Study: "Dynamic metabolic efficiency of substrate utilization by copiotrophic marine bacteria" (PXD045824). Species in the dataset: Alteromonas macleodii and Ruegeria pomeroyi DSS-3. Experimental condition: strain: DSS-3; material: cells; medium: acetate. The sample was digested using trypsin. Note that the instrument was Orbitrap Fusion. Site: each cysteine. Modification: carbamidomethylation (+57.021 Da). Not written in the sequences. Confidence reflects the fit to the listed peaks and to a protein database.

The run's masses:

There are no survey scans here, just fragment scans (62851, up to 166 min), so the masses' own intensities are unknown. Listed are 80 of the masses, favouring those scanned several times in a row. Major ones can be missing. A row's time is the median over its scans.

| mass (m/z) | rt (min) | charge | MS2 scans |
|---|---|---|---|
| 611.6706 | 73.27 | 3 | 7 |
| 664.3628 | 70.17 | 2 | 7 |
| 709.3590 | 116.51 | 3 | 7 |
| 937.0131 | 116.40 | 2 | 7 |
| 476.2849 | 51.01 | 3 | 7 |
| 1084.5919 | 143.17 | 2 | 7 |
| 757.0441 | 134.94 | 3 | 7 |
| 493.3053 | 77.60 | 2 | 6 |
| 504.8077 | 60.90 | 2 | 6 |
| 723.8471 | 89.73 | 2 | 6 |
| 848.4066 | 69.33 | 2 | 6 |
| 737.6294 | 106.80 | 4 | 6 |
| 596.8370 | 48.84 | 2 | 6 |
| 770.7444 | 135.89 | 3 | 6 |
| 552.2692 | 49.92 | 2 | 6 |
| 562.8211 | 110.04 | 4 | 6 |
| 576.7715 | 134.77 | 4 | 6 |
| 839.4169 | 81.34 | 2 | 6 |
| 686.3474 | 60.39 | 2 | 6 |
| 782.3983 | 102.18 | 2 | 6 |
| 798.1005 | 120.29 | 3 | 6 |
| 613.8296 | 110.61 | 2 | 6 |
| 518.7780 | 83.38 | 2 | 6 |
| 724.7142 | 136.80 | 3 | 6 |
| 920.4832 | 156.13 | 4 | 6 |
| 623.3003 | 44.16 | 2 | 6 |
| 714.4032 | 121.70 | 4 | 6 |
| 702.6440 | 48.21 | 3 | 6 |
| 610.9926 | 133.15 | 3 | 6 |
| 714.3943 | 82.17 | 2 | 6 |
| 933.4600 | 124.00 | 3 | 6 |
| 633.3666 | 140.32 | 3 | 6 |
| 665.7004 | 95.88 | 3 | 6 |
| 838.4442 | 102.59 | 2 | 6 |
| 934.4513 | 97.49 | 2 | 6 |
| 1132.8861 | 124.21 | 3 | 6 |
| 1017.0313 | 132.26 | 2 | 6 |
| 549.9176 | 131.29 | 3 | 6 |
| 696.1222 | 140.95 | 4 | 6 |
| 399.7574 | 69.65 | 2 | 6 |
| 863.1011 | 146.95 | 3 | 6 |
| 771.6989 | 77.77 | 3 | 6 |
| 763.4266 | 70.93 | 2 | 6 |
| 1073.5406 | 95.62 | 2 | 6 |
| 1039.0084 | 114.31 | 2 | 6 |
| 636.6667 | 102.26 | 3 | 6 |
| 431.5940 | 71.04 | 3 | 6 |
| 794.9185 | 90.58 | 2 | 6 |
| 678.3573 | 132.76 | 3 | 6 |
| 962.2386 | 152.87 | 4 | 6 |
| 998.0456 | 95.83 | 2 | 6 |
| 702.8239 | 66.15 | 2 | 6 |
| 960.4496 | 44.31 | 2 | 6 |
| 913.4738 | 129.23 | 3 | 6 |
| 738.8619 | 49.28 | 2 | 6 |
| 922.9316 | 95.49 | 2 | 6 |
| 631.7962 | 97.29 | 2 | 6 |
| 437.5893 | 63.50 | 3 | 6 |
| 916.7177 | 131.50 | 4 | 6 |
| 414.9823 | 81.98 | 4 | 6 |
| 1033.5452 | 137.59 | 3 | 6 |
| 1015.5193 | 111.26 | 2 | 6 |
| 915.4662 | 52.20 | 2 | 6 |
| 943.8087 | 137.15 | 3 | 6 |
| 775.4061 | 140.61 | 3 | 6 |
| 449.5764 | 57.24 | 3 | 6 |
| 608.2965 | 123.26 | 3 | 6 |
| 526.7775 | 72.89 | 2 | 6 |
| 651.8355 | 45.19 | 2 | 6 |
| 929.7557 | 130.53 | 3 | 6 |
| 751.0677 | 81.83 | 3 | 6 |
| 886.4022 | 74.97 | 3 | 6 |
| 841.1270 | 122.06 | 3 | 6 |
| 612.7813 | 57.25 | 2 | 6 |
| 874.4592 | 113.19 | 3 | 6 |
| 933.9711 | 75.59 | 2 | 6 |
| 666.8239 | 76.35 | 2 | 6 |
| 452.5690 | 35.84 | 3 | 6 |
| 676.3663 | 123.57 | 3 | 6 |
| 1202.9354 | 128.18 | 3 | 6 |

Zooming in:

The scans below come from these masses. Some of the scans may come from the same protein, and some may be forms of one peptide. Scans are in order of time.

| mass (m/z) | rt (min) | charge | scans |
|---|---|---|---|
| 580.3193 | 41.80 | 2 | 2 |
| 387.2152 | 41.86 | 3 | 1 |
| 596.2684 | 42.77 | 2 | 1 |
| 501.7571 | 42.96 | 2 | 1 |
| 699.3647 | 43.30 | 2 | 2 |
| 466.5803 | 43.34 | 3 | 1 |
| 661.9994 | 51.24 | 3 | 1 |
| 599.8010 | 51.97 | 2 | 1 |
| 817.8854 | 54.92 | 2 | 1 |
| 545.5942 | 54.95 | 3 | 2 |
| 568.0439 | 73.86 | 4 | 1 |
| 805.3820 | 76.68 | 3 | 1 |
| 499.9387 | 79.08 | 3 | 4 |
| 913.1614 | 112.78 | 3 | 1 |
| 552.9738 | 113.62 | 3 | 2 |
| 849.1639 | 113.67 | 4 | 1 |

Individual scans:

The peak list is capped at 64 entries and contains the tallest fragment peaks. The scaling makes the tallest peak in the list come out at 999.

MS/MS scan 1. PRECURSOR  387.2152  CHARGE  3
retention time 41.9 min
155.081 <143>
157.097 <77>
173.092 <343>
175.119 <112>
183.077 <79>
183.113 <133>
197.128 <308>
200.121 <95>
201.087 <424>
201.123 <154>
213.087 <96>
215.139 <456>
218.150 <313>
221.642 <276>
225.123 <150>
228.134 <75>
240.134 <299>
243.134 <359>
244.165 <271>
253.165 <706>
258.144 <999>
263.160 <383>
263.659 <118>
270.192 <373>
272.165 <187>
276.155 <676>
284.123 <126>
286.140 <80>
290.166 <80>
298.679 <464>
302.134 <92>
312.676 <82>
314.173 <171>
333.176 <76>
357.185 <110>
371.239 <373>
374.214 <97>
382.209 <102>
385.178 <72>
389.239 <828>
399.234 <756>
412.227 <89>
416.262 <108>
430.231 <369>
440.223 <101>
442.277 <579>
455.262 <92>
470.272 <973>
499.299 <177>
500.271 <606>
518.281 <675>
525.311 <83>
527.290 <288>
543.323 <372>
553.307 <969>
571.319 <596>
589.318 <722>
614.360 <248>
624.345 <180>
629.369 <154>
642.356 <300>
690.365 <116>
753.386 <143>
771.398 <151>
Peptide candidates:
#1 LREATAELEK, 99%
Protein: Sec-independent protein translocase protein TatB (tatB, Q5LQ14)
Assigned peaks: {"258.144": "y2-H2O", "470.272": "b4", "553.307": "b5-H2O", "389.239": "y3", "399.234": "b3", "589.318": "y5", "253.165": "b2-NH3", "276.155": "y2", "518.281": "y4", "500.271": "y4-H2O", "571.319": "b5", "442.277": "a4", "215.139": "int. EL-CO", "201.087": "int. EA", "371.239": "a3", "270.192": "b2", "543.323": "a5", "243.134": "int. EL", "173.092": "int. AT", "642.356": "b6", "614.360": "a6", "624.345": "b6-H2O", "314.173": "int. AEL", "771.398": "b7", "225.123": "int. EL-H2O", "155.081": "int. AT-H2O", "753.386": "b7-H2O", "284.123": "int. EAT-H2O", "690.365": "y6", "357.185": "int. REA", "382.209": "b3-NH3", "200.121": "b3(2+)", "302.134": "int. EAT", "312.676": "b6-H2O(2+)", "183.077": "int. EA-H2O"}

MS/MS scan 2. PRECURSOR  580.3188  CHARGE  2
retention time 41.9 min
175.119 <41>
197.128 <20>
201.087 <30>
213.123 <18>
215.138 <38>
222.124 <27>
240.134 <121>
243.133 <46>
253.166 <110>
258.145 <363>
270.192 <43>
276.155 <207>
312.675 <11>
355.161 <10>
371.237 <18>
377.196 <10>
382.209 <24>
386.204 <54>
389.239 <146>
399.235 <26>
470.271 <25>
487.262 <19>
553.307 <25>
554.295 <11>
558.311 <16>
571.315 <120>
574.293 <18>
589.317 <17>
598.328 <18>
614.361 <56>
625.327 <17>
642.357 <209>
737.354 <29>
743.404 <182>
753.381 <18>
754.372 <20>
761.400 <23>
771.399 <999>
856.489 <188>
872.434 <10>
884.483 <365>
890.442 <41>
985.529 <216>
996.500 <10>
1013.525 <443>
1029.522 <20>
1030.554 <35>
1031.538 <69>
The same neutral mass as scan 1, at another charge and at about the same time. Recurring here: scan 1's b3, b4, b5, b6, b7, y2, y3 and y5.
Peptide candidates:
#1 LREATAELEK, 99%
Protein: Sec-independent protein translocase protein TatB (tatB, Q5LQ14)
Assigned peaks: {"771.399": "b7", "1013.525": "b9", "884.483": "b8", "258.145": "y2-H2O", "985.529": "a9", "642.357": "b6", "276.155": "y2", "856.489": "a8", "743.404": "a7", "389.239": "y3", "571.315": "b5", "253.166": "b2-NH3", "614.361": "a6", "386.204": "b7(2+)", "243.133": "int. EL", "270.192": "b2", "890.442": "y8", "215.138": "int. EL-CO", "201.087": "int. EA", "399.235": "b3", "553.307": "b5-H2O", "470.271": "b4", "382.209": "b3-NH3", "761.400": "y7", "754.372": "b7-NH3", "1029.522": "y9-NH3", "371.237": "a3", "753.381": "b7-H2O", "589.317": "y5", "625.327": "b6-NH3", "554.295": "b5-NH3", "312.675": "b6-H2O(2+)", "377.196": "b7-H2O(2+)", "996.500": "b9-NH3", "872.434": "y8-H2O"}

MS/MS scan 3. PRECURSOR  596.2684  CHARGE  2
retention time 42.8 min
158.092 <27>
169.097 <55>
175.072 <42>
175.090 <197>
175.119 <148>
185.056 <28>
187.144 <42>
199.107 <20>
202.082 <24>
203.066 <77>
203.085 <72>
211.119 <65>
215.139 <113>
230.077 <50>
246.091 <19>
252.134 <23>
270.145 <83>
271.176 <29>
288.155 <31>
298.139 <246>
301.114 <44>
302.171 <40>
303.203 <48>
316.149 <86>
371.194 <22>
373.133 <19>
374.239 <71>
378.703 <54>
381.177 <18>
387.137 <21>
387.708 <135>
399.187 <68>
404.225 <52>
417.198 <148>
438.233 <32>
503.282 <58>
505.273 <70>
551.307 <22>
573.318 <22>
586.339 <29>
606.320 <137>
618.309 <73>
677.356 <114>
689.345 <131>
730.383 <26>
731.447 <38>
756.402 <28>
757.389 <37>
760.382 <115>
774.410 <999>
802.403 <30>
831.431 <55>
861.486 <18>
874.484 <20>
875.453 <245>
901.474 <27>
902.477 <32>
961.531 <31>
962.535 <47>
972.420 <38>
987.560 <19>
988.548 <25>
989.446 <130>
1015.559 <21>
Peptide candidates:
#1 AMNDAADEAGVK, 99%
Protein: Sec-independent protein translocase protein TatB (tatB, Q5LQ14)
Assigned peaks: {"175.090": "a2", "689.345": "y7", "989.446": "y10", "760.382": "y8", "618.309": "y6", "203.085": "b2", "374.239": "y4", "503.282": "y5", "303.203": "y3", "972.420": "y10-NH3"}
Looks chimeric with: DSITPATTGATR/2 at m/z 595.80, with y1 175.119, b2 203.066, b3 316.149, y4 404.225, b4 417.198, y5 505.273, y6 606.320, y7 677.356, y8 774.410, y9 875.453

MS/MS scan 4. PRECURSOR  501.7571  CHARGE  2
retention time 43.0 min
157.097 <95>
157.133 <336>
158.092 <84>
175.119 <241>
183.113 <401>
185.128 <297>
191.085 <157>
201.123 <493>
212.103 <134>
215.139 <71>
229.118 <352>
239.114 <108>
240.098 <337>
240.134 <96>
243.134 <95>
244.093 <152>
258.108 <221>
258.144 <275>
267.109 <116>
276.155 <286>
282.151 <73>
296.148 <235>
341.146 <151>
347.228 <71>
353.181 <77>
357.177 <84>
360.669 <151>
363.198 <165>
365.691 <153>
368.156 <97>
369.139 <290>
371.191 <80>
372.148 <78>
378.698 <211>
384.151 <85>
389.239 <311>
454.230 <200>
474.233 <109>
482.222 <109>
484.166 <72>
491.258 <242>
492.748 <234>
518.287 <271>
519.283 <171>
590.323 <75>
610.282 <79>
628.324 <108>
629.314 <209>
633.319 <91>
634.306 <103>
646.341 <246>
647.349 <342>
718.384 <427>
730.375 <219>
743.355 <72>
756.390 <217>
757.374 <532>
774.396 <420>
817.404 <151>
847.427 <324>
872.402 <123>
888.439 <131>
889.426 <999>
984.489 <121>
Peptide candidates:
#1 LDQQELEK, 99%
Protein: Oxidoreductase, FAD-binding protein (SPOA0209, Q5LL20)
Assigned peaks: {"889.426": "y7", "757.374": "y6-NH3", "201.123": "a2", "774.396": "y6", "229.118": "b2", "240.098": "int. QE-H2O", "389.239": "y3", "276.155": "y2", "258.144": "y2-H2O", "518.287": "y4", "646.341": "y5", "258.108": "int. QE", "756.390": "y6-H2O", "378.698": "y6-H2O(2+)", "629.314": "y5-NH3", "244.093": "int. DQ", "872.402": "y7-NH3", "628.324": "y5-H2O", "243.134": "int. EL", "357.177": "b3", "371.191": "int. QEL", "353.181": "int. QEL-H2O", "215.139": "int. EL-CO"}
Looks chimeric with: M(ox)ADAIHEAGVQTSR/3 at m/z 501.24, with y1 175.119, y3 363.198, y4 491.258, y5 590.323, y6 647.349, y7 718.384, y8 847.427, y9 984.489

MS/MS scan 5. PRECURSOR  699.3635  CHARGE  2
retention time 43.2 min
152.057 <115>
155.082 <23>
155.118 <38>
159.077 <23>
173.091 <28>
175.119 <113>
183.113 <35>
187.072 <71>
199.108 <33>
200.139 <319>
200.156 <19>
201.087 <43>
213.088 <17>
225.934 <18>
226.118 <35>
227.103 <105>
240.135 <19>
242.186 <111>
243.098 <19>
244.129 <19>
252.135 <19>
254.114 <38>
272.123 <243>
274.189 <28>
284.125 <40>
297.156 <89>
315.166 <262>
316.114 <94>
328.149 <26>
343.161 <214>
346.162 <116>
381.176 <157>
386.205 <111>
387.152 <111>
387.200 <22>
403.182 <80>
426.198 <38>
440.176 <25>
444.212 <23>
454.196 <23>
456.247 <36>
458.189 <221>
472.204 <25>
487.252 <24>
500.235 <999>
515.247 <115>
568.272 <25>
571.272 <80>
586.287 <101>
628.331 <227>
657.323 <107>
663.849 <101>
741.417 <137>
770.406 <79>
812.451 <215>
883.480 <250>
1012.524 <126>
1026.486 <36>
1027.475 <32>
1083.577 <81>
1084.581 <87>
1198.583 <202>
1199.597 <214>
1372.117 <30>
Peptide candidates:
#1 AKDAEAALKPGPET, 99%
Protein: Sec-independent protein translocase protein TatB (tatB, Q5LQ14)
Assigned peaks: {"500.235": "y5", "200.139": "b2", "315.166": "b3", "883.480": "y9", "272.123": "int. AEA", "628.331": "y6", "812.451": "y8", "343.161": "int. AEAA", "1198.583": "y12", "381.176": "int. PGPE", "741.417": "y7", "1012.524": "y10", "346.162": "y3", "515.247": "b5", "386.205": "b4", "242.186": "int. LK", "387.152": "int. DAEA", "657.323": "b7", "227.103": "int. PE", "586.287": "b6", "663.849": "y13(2+)", "316.114": "int. DAE", "297.156": "b3-H2O", "1084.581": "y11 iso1", "1083.577": "y11", "403.182": "y4", "770.406": "b8", "187.072": "int. DA", "201.087": "int. AE", "284.125": "int. GPE", "254.114": "int. AEA-H2O", "183.113": "b2-NH3", "199.108": "int. PE-CO", "173.091": "int. AE-CO", "328.149": "y3-H2O", "568.272": "b6-H2O", "487.252": "a5", "159.077": "int. DA-CO", "155.082": "int. PG", "444.212": "int. KDAE", "244.129": "int. KD", "252.135": "int. PGP"}

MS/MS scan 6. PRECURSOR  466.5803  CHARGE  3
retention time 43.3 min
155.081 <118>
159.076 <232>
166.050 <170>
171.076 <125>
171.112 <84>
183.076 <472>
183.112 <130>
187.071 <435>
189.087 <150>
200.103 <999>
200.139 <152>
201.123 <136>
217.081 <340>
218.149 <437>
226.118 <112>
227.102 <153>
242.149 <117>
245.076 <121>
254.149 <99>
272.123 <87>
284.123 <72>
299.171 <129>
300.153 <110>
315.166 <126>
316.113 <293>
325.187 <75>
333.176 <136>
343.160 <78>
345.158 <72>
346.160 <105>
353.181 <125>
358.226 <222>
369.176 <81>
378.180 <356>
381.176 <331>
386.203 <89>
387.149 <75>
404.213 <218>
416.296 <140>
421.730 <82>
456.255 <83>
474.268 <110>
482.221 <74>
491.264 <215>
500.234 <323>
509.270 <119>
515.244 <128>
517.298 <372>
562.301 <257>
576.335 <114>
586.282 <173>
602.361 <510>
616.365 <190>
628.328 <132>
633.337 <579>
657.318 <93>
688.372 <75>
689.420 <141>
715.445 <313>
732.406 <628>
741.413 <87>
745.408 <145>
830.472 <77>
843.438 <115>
Same neutral mass as scan 5, in a different charge state and at about the same time. Shared peaks include scan 5's b4, b5, b6, b7, y3, y5, y6 and y7.
Peptide candidates:
#1 AKDAEAALKPGPET, 90%
Protein: Sec-independent protein translocase protein TatB (tatB, Q5LQ14)
Assigned peaks: {"500.234": "y5", "586.282": "b6", "200.139": "b2", "628.328": "y6", "183.112": "b2-NH3", "515.244": "b5", "315.166": "b3", "346.160": "y3", "657.318": "b7", "386.203": "b4", "741.413": "y7", "369.176": "b4-NH3", "482.221": "y5-H2O"}
Looks chimeric with: ADEVLADAK/2 at m/z 466.24, with b2 187.071, y2 218.149, b3 316.113, y3 333.176, y4 404.213, y5 517.298, y6 616.365, y7 745.408

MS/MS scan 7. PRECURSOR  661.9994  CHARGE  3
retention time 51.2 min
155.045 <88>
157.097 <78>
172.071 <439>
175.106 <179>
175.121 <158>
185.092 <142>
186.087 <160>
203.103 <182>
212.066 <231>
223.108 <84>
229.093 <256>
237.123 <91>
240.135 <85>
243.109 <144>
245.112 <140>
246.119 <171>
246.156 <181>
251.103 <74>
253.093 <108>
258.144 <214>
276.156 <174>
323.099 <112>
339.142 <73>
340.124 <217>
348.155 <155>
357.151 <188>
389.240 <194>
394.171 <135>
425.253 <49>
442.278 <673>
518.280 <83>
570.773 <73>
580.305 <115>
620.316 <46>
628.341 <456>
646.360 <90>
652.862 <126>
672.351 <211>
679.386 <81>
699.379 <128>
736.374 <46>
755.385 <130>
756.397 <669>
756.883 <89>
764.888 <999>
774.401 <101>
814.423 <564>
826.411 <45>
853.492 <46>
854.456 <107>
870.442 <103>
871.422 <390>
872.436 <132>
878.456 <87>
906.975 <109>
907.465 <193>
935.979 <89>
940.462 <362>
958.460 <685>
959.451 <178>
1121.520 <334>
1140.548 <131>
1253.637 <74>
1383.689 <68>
Against scan 4, this peptide measures about 981.48 Da heavier. The peaks in common include that scan's y2, y3, y4 and y6.
Peptide candidates:
#1 NGGQVGQGQRLDQQELEK, 99%
Protein: Oxidoreductase, FAD-binding protein (SPOA0209, Q5LL20)
Assigned peaks: {"764.888": "y13(2+)", "756.397": "y6-H2O", "814.423": "y14(2+)", "628.341": "y5-H2O", "172.071": "b2", "871.422": "y7-H2O", "229.093": "b3", "212.066": "b3-NH3", "340.124": "b4-NH3", "258.144": "y2-H2O", "672.351": "y11(2+)", "389.240": "y3", "357.151": "b4", "276.156": "y2", "186.087": "int. GQ", "243.109": "int. GGQ", "906.975": "y16(2+)", "774.401": "y6", "155.045": "b2-NH3", "878.456": "y15(2+)", "518.280": "y4", "157.097": "int. VG", "339.142": "b4-H2O", "736.374": "y12(2+)"}
Looks chimeric with: TTYSDGAGEPGLR/2 at m/z 662.31, with y1 175.121, b2 203.103, y4 442.278, y7 699.379, y10 958.460, y11 1121.520

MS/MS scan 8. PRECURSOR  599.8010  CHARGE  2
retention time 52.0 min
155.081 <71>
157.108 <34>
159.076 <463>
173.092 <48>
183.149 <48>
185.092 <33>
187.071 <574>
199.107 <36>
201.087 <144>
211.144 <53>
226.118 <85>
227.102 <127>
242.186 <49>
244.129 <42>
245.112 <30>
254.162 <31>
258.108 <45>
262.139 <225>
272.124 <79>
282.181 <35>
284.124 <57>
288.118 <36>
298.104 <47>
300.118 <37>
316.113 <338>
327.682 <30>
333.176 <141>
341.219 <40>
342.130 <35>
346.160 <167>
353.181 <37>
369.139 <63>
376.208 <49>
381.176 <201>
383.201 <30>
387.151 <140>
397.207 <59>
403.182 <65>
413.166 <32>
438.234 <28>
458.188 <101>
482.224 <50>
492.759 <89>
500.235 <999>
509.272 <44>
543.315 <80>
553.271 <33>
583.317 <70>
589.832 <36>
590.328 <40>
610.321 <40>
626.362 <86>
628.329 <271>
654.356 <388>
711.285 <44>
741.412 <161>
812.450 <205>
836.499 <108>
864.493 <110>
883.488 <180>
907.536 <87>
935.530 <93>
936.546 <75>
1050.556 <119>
Relative to scan 5, the neutral mass is about 199.12 Da lighter. The peaks in common include that scan's y3, y4, y5, y6, y7, y8 and y9. Moved by the same mass: scan 5's b5 to 316.113 (b3 here), b7 to 458.188 (b5 here).
Peptide candidates:
#1 DAEAALKPGPET, 99%
Protein: Sec-independent protein translocase protein TatB (tatB, Q5LQ14)
Assigned peaks: {"500.235": "y5", "187.071": "b2", "159.076": "a2", "316.113": "b3", "628.329": "y6", "812.450": "y8", "381.176": "int. PGPE", "883.488": "y9", "346.160": "y3", "741.412": "y7", "201.087": "int. AE", "387.151": "b4", "227.102": "int. PE", "458.188": "b5", "272.124": "int. AEA", "155.081": "int. PG", "403.182": "y4", "369.139": "b4-H2O", "284.124": "int. GPE", "482.224": "y5-H2O", "242.186": "int. LK", "173.092": "int. AE-CO", "298.104": "b3-H2O", "610.321": "y6-H2O", "288.118": "a3", "199.107": "int. PE-CO"}

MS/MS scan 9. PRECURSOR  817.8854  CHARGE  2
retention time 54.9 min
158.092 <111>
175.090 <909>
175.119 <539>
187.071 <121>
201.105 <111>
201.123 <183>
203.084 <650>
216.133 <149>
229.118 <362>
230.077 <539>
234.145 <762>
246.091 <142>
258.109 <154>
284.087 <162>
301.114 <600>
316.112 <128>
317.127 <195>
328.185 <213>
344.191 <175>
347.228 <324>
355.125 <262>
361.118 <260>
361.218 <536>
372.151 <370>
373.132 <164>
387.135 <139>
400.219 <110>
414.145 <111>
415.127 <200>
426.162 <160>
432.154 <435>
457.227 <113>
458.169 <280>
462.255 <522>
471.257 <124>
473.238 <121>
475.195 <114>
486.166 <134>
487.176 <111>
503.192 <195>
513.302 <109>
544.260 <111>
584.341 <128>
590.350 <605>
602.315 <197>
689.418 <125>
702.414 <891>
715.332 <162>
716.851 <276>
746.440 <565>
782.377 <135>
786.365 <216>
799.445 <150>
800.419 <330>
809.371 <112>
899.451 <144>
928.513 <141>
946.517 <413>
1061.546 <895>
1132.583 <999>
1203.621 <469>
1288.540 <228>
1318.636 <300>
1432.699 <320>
Compared with scan 3, this peptide measures about 443.23 Da heavier. Recurring here: that scan's b2. Moved by the same mass: scan 3's y3 to 746.440 (y7 here), y5 to 946.517 (y9 here), y6 to 1061.546 (y10 here), y7 to 1132.583 (y11 here), y8 to 1203.621 (y12 here).
Peptide candidates:
#1 AMNDAADEAGVKDISK, 99%
Protein: Sec-independent protein translocase protein TatB (tatB, Q5LQ14)
Assigned peaks: {"1132.583": "y11", "175.090": "a2", "1061.546": "y10", "234.145": "y2", "203.084": "b2", "590.350": "y5", "301.114": "int. NDA", "746.440": "y7", "230.077": "int. ND", "462.255": "y4", "1203.621": "y12", "432.154": "b4", "946.517": "y9", "372.151": "int. NDAA", "229.118": "int. DI", "347.228": "y3", "1432.699": "y14", "1318.636": "y13", "716.851": "y14(2+)", "361.118": "int. MND", "1288.540": "b13", "415.127": "b4-NH3", "602.315": "y12(2+)", "317.127": "b3", "503.192": "b5", "201.123": "int. IS", "258.109": "int. DAA", "216.133": "y2-H2O", "246.091": "int. MN", "928.513": "y9-H2O", "486.166": "b5-NH3", "316.112": "int. ADE", "689.418": "y6", "187.071": "int. DA", "475.195": "a5", "809.371": "precursor-NH3(2+)", "414.145": "b4-H2O", "400.219": "int. GVKD"}

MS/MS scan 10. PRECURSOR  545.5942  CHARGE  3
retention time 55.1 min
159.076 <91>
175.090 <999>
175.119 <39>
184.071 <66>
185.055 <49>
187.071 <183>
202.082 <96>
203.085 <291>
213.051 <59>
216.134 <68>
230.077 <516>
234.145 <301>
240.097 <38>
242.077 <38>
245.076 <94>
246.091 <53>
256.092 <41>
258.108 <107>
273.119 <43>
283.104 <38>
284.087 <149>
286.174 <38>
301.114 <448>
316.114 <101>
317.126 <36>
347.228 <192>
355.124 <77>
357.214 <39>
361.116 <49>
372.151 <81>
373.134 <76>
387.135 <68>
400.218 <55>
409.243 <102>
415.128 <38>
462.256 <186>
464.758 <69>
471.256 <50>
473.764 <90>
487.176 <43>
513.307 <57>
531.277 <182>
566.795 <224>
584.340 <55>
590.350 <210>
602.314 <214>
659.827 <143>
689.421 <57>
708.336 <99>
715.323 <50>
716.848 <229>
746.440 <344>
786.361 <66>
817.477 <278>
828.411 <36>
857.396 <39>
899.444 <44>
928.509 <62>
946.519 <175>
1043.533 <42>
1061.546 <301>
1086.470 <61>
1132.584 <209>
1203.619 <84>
Same neutral mass as scan 9, at another charge and at about the same time. Shared peaks include that scan's y6, y7, y9, y10, y11, y12, y12(2+) and y14(2+).
Peptide candidates:
#1 AMNDAADEAGVKDISK, 99%
Protein: Sec-independent protein translocase protein TatB (tatB, Q5LQ14)
Assigned peaks: {"175.090": "a2", "230.077": "int. ND", "301.114": "int. NDA", "746.440": "y7", "1061.546": "y10", "234.145": "y2", "203.085": "b2", "817.477": "y8", "716.848": "y14(2+)", "566.795": "y11(2+)", "602.314": "y12(2+)", "590.350": "y5", "1132.584": "y11", "347.228": "y3", "462.256": "y4", "187.071": "int. DA", "531.277": "y10(2+)", "946.519": "y9", "659.827": "y13(2+)", "258.108": "int. DAA", "409.243": "y8(2+)", "316.114": "int. ADE", "708.336": "y14-NH3(2+)", "202.082": "int. ND-CO", "245.076": "int. DE", "159.076": "int. DA-CO", "473.764": "y9(2+)", "1203.619": "y12", "372.151": "int. NDAA", "373.134": "int. DAAD", "464.758": "y9-H2O(2+)", "216.134": "y2-H2O", "928.509": "y9-H2O", "689.421": "y6", "400.218": "int. GVKD", "246.091": "int. MN", "361.116": "int. MND", "1043.533": "y10-H2O", "357.214": "int. KDI", "415.128": "b4-NH3", "317.126": "b3"}

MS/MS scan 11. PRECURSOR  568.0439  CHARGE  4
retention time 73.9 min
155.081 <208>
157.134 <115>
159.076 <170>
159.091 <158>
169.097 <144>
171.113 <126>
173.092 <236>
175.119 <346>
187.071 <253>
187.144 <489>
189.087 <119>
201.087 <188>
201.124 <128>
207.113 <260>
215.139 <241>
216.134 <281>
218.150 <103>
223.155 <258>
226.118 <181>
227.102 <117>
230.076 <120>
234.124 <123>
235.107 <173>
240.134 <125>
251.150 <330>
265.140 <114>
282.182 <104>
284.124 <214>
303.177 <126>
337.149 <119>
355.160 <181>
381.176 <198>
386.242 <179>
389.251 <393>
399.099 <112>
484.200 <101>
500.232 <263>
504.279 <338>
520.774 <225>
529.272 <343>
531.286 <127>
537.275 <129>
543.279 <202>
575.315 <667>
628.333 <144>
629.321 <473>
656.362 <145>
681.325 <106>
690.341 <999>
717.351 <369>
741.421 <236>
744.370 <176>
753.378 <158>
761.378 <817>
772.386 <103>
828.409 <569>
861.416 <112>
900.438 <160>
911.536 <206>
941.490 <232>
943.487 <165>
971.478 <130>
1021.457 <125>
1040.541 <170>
Against scan 6, the neutral mass is about 871.43 Da heavier. The peaks in common include that scan's y5, y6 and y7.
Peptide candidates:
#1 EATAELEKAKDAEAALKPGPET, 90%
Protein: Sec-independent protein translocase protein TatB (tatB, Q5LQ14)
Assigned peaks: {"629.321": "b12(2+)", "500.232": "y5", "173.092": "a2", "741.421": "y7", "284.124": "b3-H2O", "201.087": "b2", "355.160": "b4-H2O", "943.487": "b9", "628.333": "y6", "484.200": "b5-H2O"}
Looks chimeric with: KVEADLDGLADADTIR/3 at m/z 567.96, with y1 175.119, y3 389.251, y4 504.279, b5 543.279, y5 575.315, b6 656.362, y6 690.341, y7 761.378, b8 828.409

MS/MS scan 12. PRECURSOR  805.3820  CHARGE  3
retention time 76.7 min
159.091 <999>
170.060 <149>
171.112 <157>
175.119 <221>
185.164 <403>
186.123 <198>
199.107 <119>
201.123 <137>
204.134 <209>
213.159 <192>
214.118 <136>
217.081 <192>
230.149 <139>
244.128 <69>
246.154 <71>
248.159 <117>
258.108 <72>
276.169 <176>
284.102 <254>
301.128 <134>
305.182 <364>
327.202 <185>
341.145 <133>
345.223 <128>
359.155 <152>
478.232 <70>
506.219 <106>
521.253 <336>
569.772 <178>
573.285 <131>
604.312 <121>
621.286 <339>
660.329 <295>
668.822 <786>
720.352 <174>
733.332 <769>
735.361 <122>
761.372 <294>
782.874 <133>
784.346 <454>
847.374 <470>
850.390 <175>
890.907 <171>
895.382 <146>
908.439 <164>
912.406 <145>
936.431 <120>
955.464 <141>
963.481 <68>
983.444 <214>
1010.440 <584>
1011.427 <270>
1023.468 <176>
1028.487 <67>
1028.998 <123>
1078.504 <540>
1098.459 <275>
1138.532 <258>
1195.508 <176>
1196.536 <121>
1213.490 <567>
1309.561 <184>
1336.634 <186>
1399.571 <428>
Peptide candidates:
#1 AATDFKTDLDPTKYNPDSETGK, 99%
Protein: Sec-independent protein translocase protein TatB (tatB, Q5LQ14)
Assigned peaks: {"668.822": "y12(2+)", "733.332": "y7", "1010.440": "y9", "1078.504": "b10", "847.374": "y8", "305.182": "y3", "521.253": "y5", "1138.532": "y10", "204.134": "y2", "186.123": "y2-H2O", "1336.634": "y12", "327.202": "int. PTK", "569.772": "y10(2+)", "850.390": "b8", "890.907": "y16(2+)", "359.155": "b4", "341.145": "b4-H2O", "782.874": "y14(2+)", "735.361": "b7", "506.219": "b5", "244.128": "b3", "963.481": "b9", "1028.487": "y18(2+)"}
Looks chimeric with: WNNGDDFTAEDVAR/2 at m/z 805.35, with y1 175.119, y2 246.154, b2 301.128, y3 345.223, y6 660.329, y7 761.372, y8 908.439, y9 1023.468, y12 1309.561

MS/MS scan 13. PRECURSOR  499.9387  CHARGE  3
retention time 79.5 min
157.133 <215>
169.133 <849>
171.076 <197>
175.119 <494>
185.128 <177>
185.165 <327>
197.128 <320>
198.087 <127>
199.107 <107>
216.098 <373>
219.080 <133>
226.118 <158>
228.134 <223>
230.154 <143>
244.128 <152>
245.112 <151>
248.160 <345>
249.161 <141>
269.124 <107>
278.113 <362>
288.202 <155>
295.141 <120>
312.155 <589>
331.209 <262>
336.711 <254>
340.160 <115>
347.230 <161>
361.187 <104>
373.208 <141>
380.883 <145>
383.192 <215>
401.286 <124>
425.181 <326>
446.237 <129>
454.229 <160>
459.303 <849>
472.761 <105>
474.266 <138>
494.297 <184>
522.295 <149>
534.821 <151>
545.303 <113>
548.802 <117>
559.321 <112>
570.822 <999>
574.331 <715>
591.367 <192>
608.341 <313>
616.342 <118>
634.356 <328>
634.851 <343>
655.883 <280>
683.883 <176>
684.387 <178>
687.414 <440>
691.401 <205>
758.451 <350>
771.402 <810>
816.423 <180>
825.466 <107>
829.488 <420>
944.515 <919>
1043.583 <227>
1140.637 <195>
Peptide candidates:
#1 AATNPVDAALDGVRK, 99%
Protein: Sec-independent protein translocase protein TatB (tatB, Q5LQ14)
Assigned peaks: {"570.822": "y11(2+)", "944.515": "y9", "459.303": "y4", "574.331": "y5", "312.155": "int. PVD", "687.414": "y6", "829.488": "y8", "758.451": "y7", "1043.583": "y10", "383.192": "int. PVDA", "1140.637": "y11", "454.229": "int. PVDAA", "226.118": "b3-H2O", "244.128": "b3", "522.295": "y10(2+)", "230.154": "y4(2+)", "340.160": "b4-H2O", "472.761": "y9(2+)"}
Looks chimeric with: GGIYNFVTK/2 at m/z 499.77, with b3 228.134, y2 248.160, y3 347.230, y4 494.297, y5 608.341, y6 771.402

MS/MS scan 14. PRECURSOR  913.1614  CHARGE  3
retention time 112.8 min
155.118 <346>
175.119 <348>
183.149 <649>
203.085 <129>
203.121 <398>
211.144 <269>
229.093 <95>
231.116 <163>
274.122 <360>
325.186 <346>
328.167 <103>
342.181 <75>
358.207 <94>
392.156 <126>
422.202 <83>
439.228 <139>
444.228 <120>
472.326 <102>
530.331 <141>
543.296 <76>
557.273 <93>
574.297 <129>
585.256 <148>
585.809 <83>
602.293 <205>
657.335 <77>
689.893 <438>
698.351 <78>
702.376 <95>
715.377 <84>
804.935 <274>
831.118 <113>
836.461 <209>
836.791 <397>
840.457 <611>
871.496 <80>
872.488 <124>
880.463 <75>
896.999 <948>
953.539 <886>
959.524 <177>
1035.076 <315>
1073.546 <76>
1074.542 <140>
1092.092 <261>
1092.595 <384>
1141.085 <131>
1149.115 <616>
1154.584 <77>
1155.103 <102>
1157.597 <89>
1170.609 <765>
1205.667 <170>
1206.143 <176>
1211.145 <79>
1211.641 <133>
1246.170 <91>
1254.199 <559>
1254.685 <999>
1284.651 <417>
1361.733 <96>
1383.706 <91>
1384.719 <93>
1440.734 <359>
Peptide candidates:
#1 VMPINNYIIATEPLGPERQEALIR, 99%
Protein: Oxidoreductase, FAD-binding protein (SPOA0209, Q5LL20)
Assigned peaks: {"896.999": "y16(2+)", "953.539": "y17(2+)", "183.149": "int. PI-CO", "1149.115": "y20(2+)", "840.457": "y15(2+)", "689.893": "y12(2+)", "203.121": "a2", "836.791": "y22(3+) iso1", "1092.595": "y19(2+) iso1", "175.119": "y1", "325.186": "int. PIN", "1035.076": "y18(2+)", "804.935": "y14(2+)", "211.144": "int. PI", "1092.092": "y19(2+)", "836.461": "y22(3+)", "602.293": "int. PINNY", "1205.667": "y21(2+)", "231.116": "b2", "439.228": "int. PINN", "392.156": "int. NNY", "328.167": "b3", "472.326": "y4", "229.093": "int. NN", "715.377": "int. PINNYI", "342.181": "int. MPI"}
Looks chimeric with: MAALGVNPNSGLGDLLER/2 at m/z 913.97, with b2 203.085, b3 274.122, b5 444.228, y4 530.331, b6 543.296, b7 657.335, y6 702.376, y8 872.488, y11 1170.609, y12 1284.651, y14 1440.734

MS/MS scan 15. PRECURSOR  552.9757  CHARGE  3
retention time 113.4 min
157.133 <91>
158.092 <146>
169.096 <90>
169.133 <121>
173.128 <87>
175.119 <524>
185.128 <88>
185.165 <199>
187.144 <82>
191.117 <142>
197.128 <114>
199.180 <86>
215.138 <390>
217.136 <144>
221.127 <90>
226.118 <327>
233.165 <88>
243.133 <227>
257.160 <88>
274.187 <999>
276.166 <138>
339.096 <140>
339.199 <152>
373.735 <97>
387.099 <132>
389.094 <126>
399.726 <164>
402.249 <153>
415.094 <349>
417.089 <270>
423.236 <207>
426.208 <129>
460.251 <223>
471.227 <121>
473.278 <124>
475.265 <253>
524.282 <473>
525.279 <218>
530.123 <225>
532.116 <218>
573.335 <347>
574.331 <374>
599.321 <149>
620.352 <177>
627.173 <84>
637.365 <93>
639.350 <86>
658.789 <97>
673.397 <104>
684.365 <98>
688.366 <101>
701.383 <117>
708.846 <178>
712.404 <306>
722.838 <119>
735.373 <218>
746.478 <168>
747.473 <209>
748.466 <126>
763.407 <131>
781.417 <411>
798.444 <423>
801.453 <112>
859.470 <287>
Peptide candidates:
#1 KPMLEIFPQLADVR, 99%
Protein: Oxidoreductase, FAD-binding protein (SPOA0209, Q5LL20)
Assigned peaks: {"274.187": "y2", "175.119": "y1", "798.444": "y7", "781.417": "y7-NH3", "573.335": "y5", "712.404": "b6", "859.470": "b7", "460.251": "y4", "399.726": "y7(2+)", "339.199": "int. PQL", "599.321": "b5", "158.092": "y1-NH3", "471.227": "int. PMLE", "684.365": "y6-NH3", "257.160": "y2-NH3"}

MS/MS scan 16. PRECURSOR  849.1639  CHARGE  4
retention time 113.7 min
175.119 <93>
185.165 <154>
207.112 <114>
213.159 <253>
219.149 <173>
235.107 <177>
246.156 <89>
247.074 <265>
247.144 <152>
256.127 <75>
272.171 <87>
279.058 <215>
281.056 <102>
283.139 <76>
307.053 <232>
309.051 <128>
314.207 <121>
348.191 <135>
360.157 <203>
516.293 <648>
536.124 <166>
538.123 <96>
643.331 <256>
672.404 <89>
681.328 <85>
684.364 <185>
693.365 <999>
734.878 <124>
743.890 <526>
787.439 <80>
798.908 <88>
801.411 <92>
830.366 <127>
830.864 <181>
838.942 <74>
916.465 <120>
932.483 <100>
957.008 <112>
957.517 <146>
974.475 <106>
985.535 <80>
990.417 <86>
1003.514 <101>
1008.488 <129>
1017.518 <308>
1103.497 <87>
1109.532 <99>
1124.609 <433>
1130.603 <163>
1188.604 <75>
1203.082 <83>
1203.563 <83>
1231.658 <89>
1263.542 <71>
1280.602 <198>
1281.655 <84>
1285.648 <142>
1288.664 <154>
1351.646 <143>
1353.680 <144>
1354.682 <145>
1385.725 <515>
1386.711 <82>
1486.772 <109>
Peptide candidates:
#1 MDLLTVNDRPGQYPPSYYAAHASTLDPFPR via the M+1 peak, 85%
Protein: Oxidoreductase, FAD-binding protein (SPOA0209, Q5LL20)
Assigned peaks: {"516.293": "y4", "247.074": "b2", "360.157": "b3", "1351.646": "y24-H2O(2+)", "974.475": "b17(2+)", "1003.514": "y9", "932.483": "y8", "175.119": "y1", "272.171": "y2"}

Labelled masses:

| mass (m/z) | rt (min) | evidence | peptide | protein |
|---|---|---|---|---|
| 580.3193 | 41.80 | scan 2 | LREATAELEK | tatB |
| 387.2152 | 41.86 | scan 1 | LREATAELEK | tatB |
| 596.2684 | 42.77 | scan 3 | AMNDAADEAGVK | tatB |
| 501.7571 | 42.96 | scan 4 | LDQQELEK | Oxidoreductase, FAD-binding protein (Q5LL20) |
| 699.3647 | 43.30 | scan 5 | AKDAEAALKPGPET | tatB |
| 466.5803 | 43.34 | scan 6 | AKDAEAALKPGPET | tatB |
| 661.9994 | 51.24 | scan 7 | NGGQVGQGQRLDQQELEK | Oxidoreductase, FAD-binding protein (Q5LL20) |
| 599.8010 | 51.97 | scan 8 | DAEAALKPGPET | tatB |
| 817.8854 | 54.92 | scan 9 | AMNDAADEAGVKDISK | tatB |
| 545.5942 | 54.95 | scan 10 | AMNDAADEAGVKDISK | tatB |
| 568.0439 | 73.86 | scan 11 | EATAELEKAKDAEAALKPGPET | tatB |
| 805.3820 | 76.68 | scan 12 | AATDFKTDLDPTKYNPDSETGK | tatB |
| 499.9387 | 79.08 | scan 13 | AATNPVDAALDGVRK | tatB |
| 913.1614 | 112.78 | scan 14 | VMPINNYIIATEPLGPERQEALIR | Oxidoreductase, FAD-binding protein (Q5LL20) |
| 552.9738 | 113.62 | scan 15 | KPMLEIFPQLADVR | Oxidoreductase, FAD-binding protein (Q5LL20) |
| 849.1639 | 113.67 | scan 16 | MDLLTVNDRPGQYPPSYYAAHASTLDPFPR via the M+1 peak | Oxidoreductase, FAD-binding protein (Q5LL20) |

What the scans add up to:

- Scans 1, 2, 3, 5, 6, 8, 9, 10, 11, 12 and 13: 8 peptides of Sec-independent protein translocase protein TatB (tatB, Q5LQ14). These scans cover residues 49-64, 68-104 and 129-152 of its 152 residues.
- Scans 4, 7, 14, 15 and 16: 5 peptides of Oxidoreductase, FAD-binding protein (SPOA0209, Q5LL20). These scans cover residues 1-30, 78-95, 259-282 and 327-340 of its 433 residues.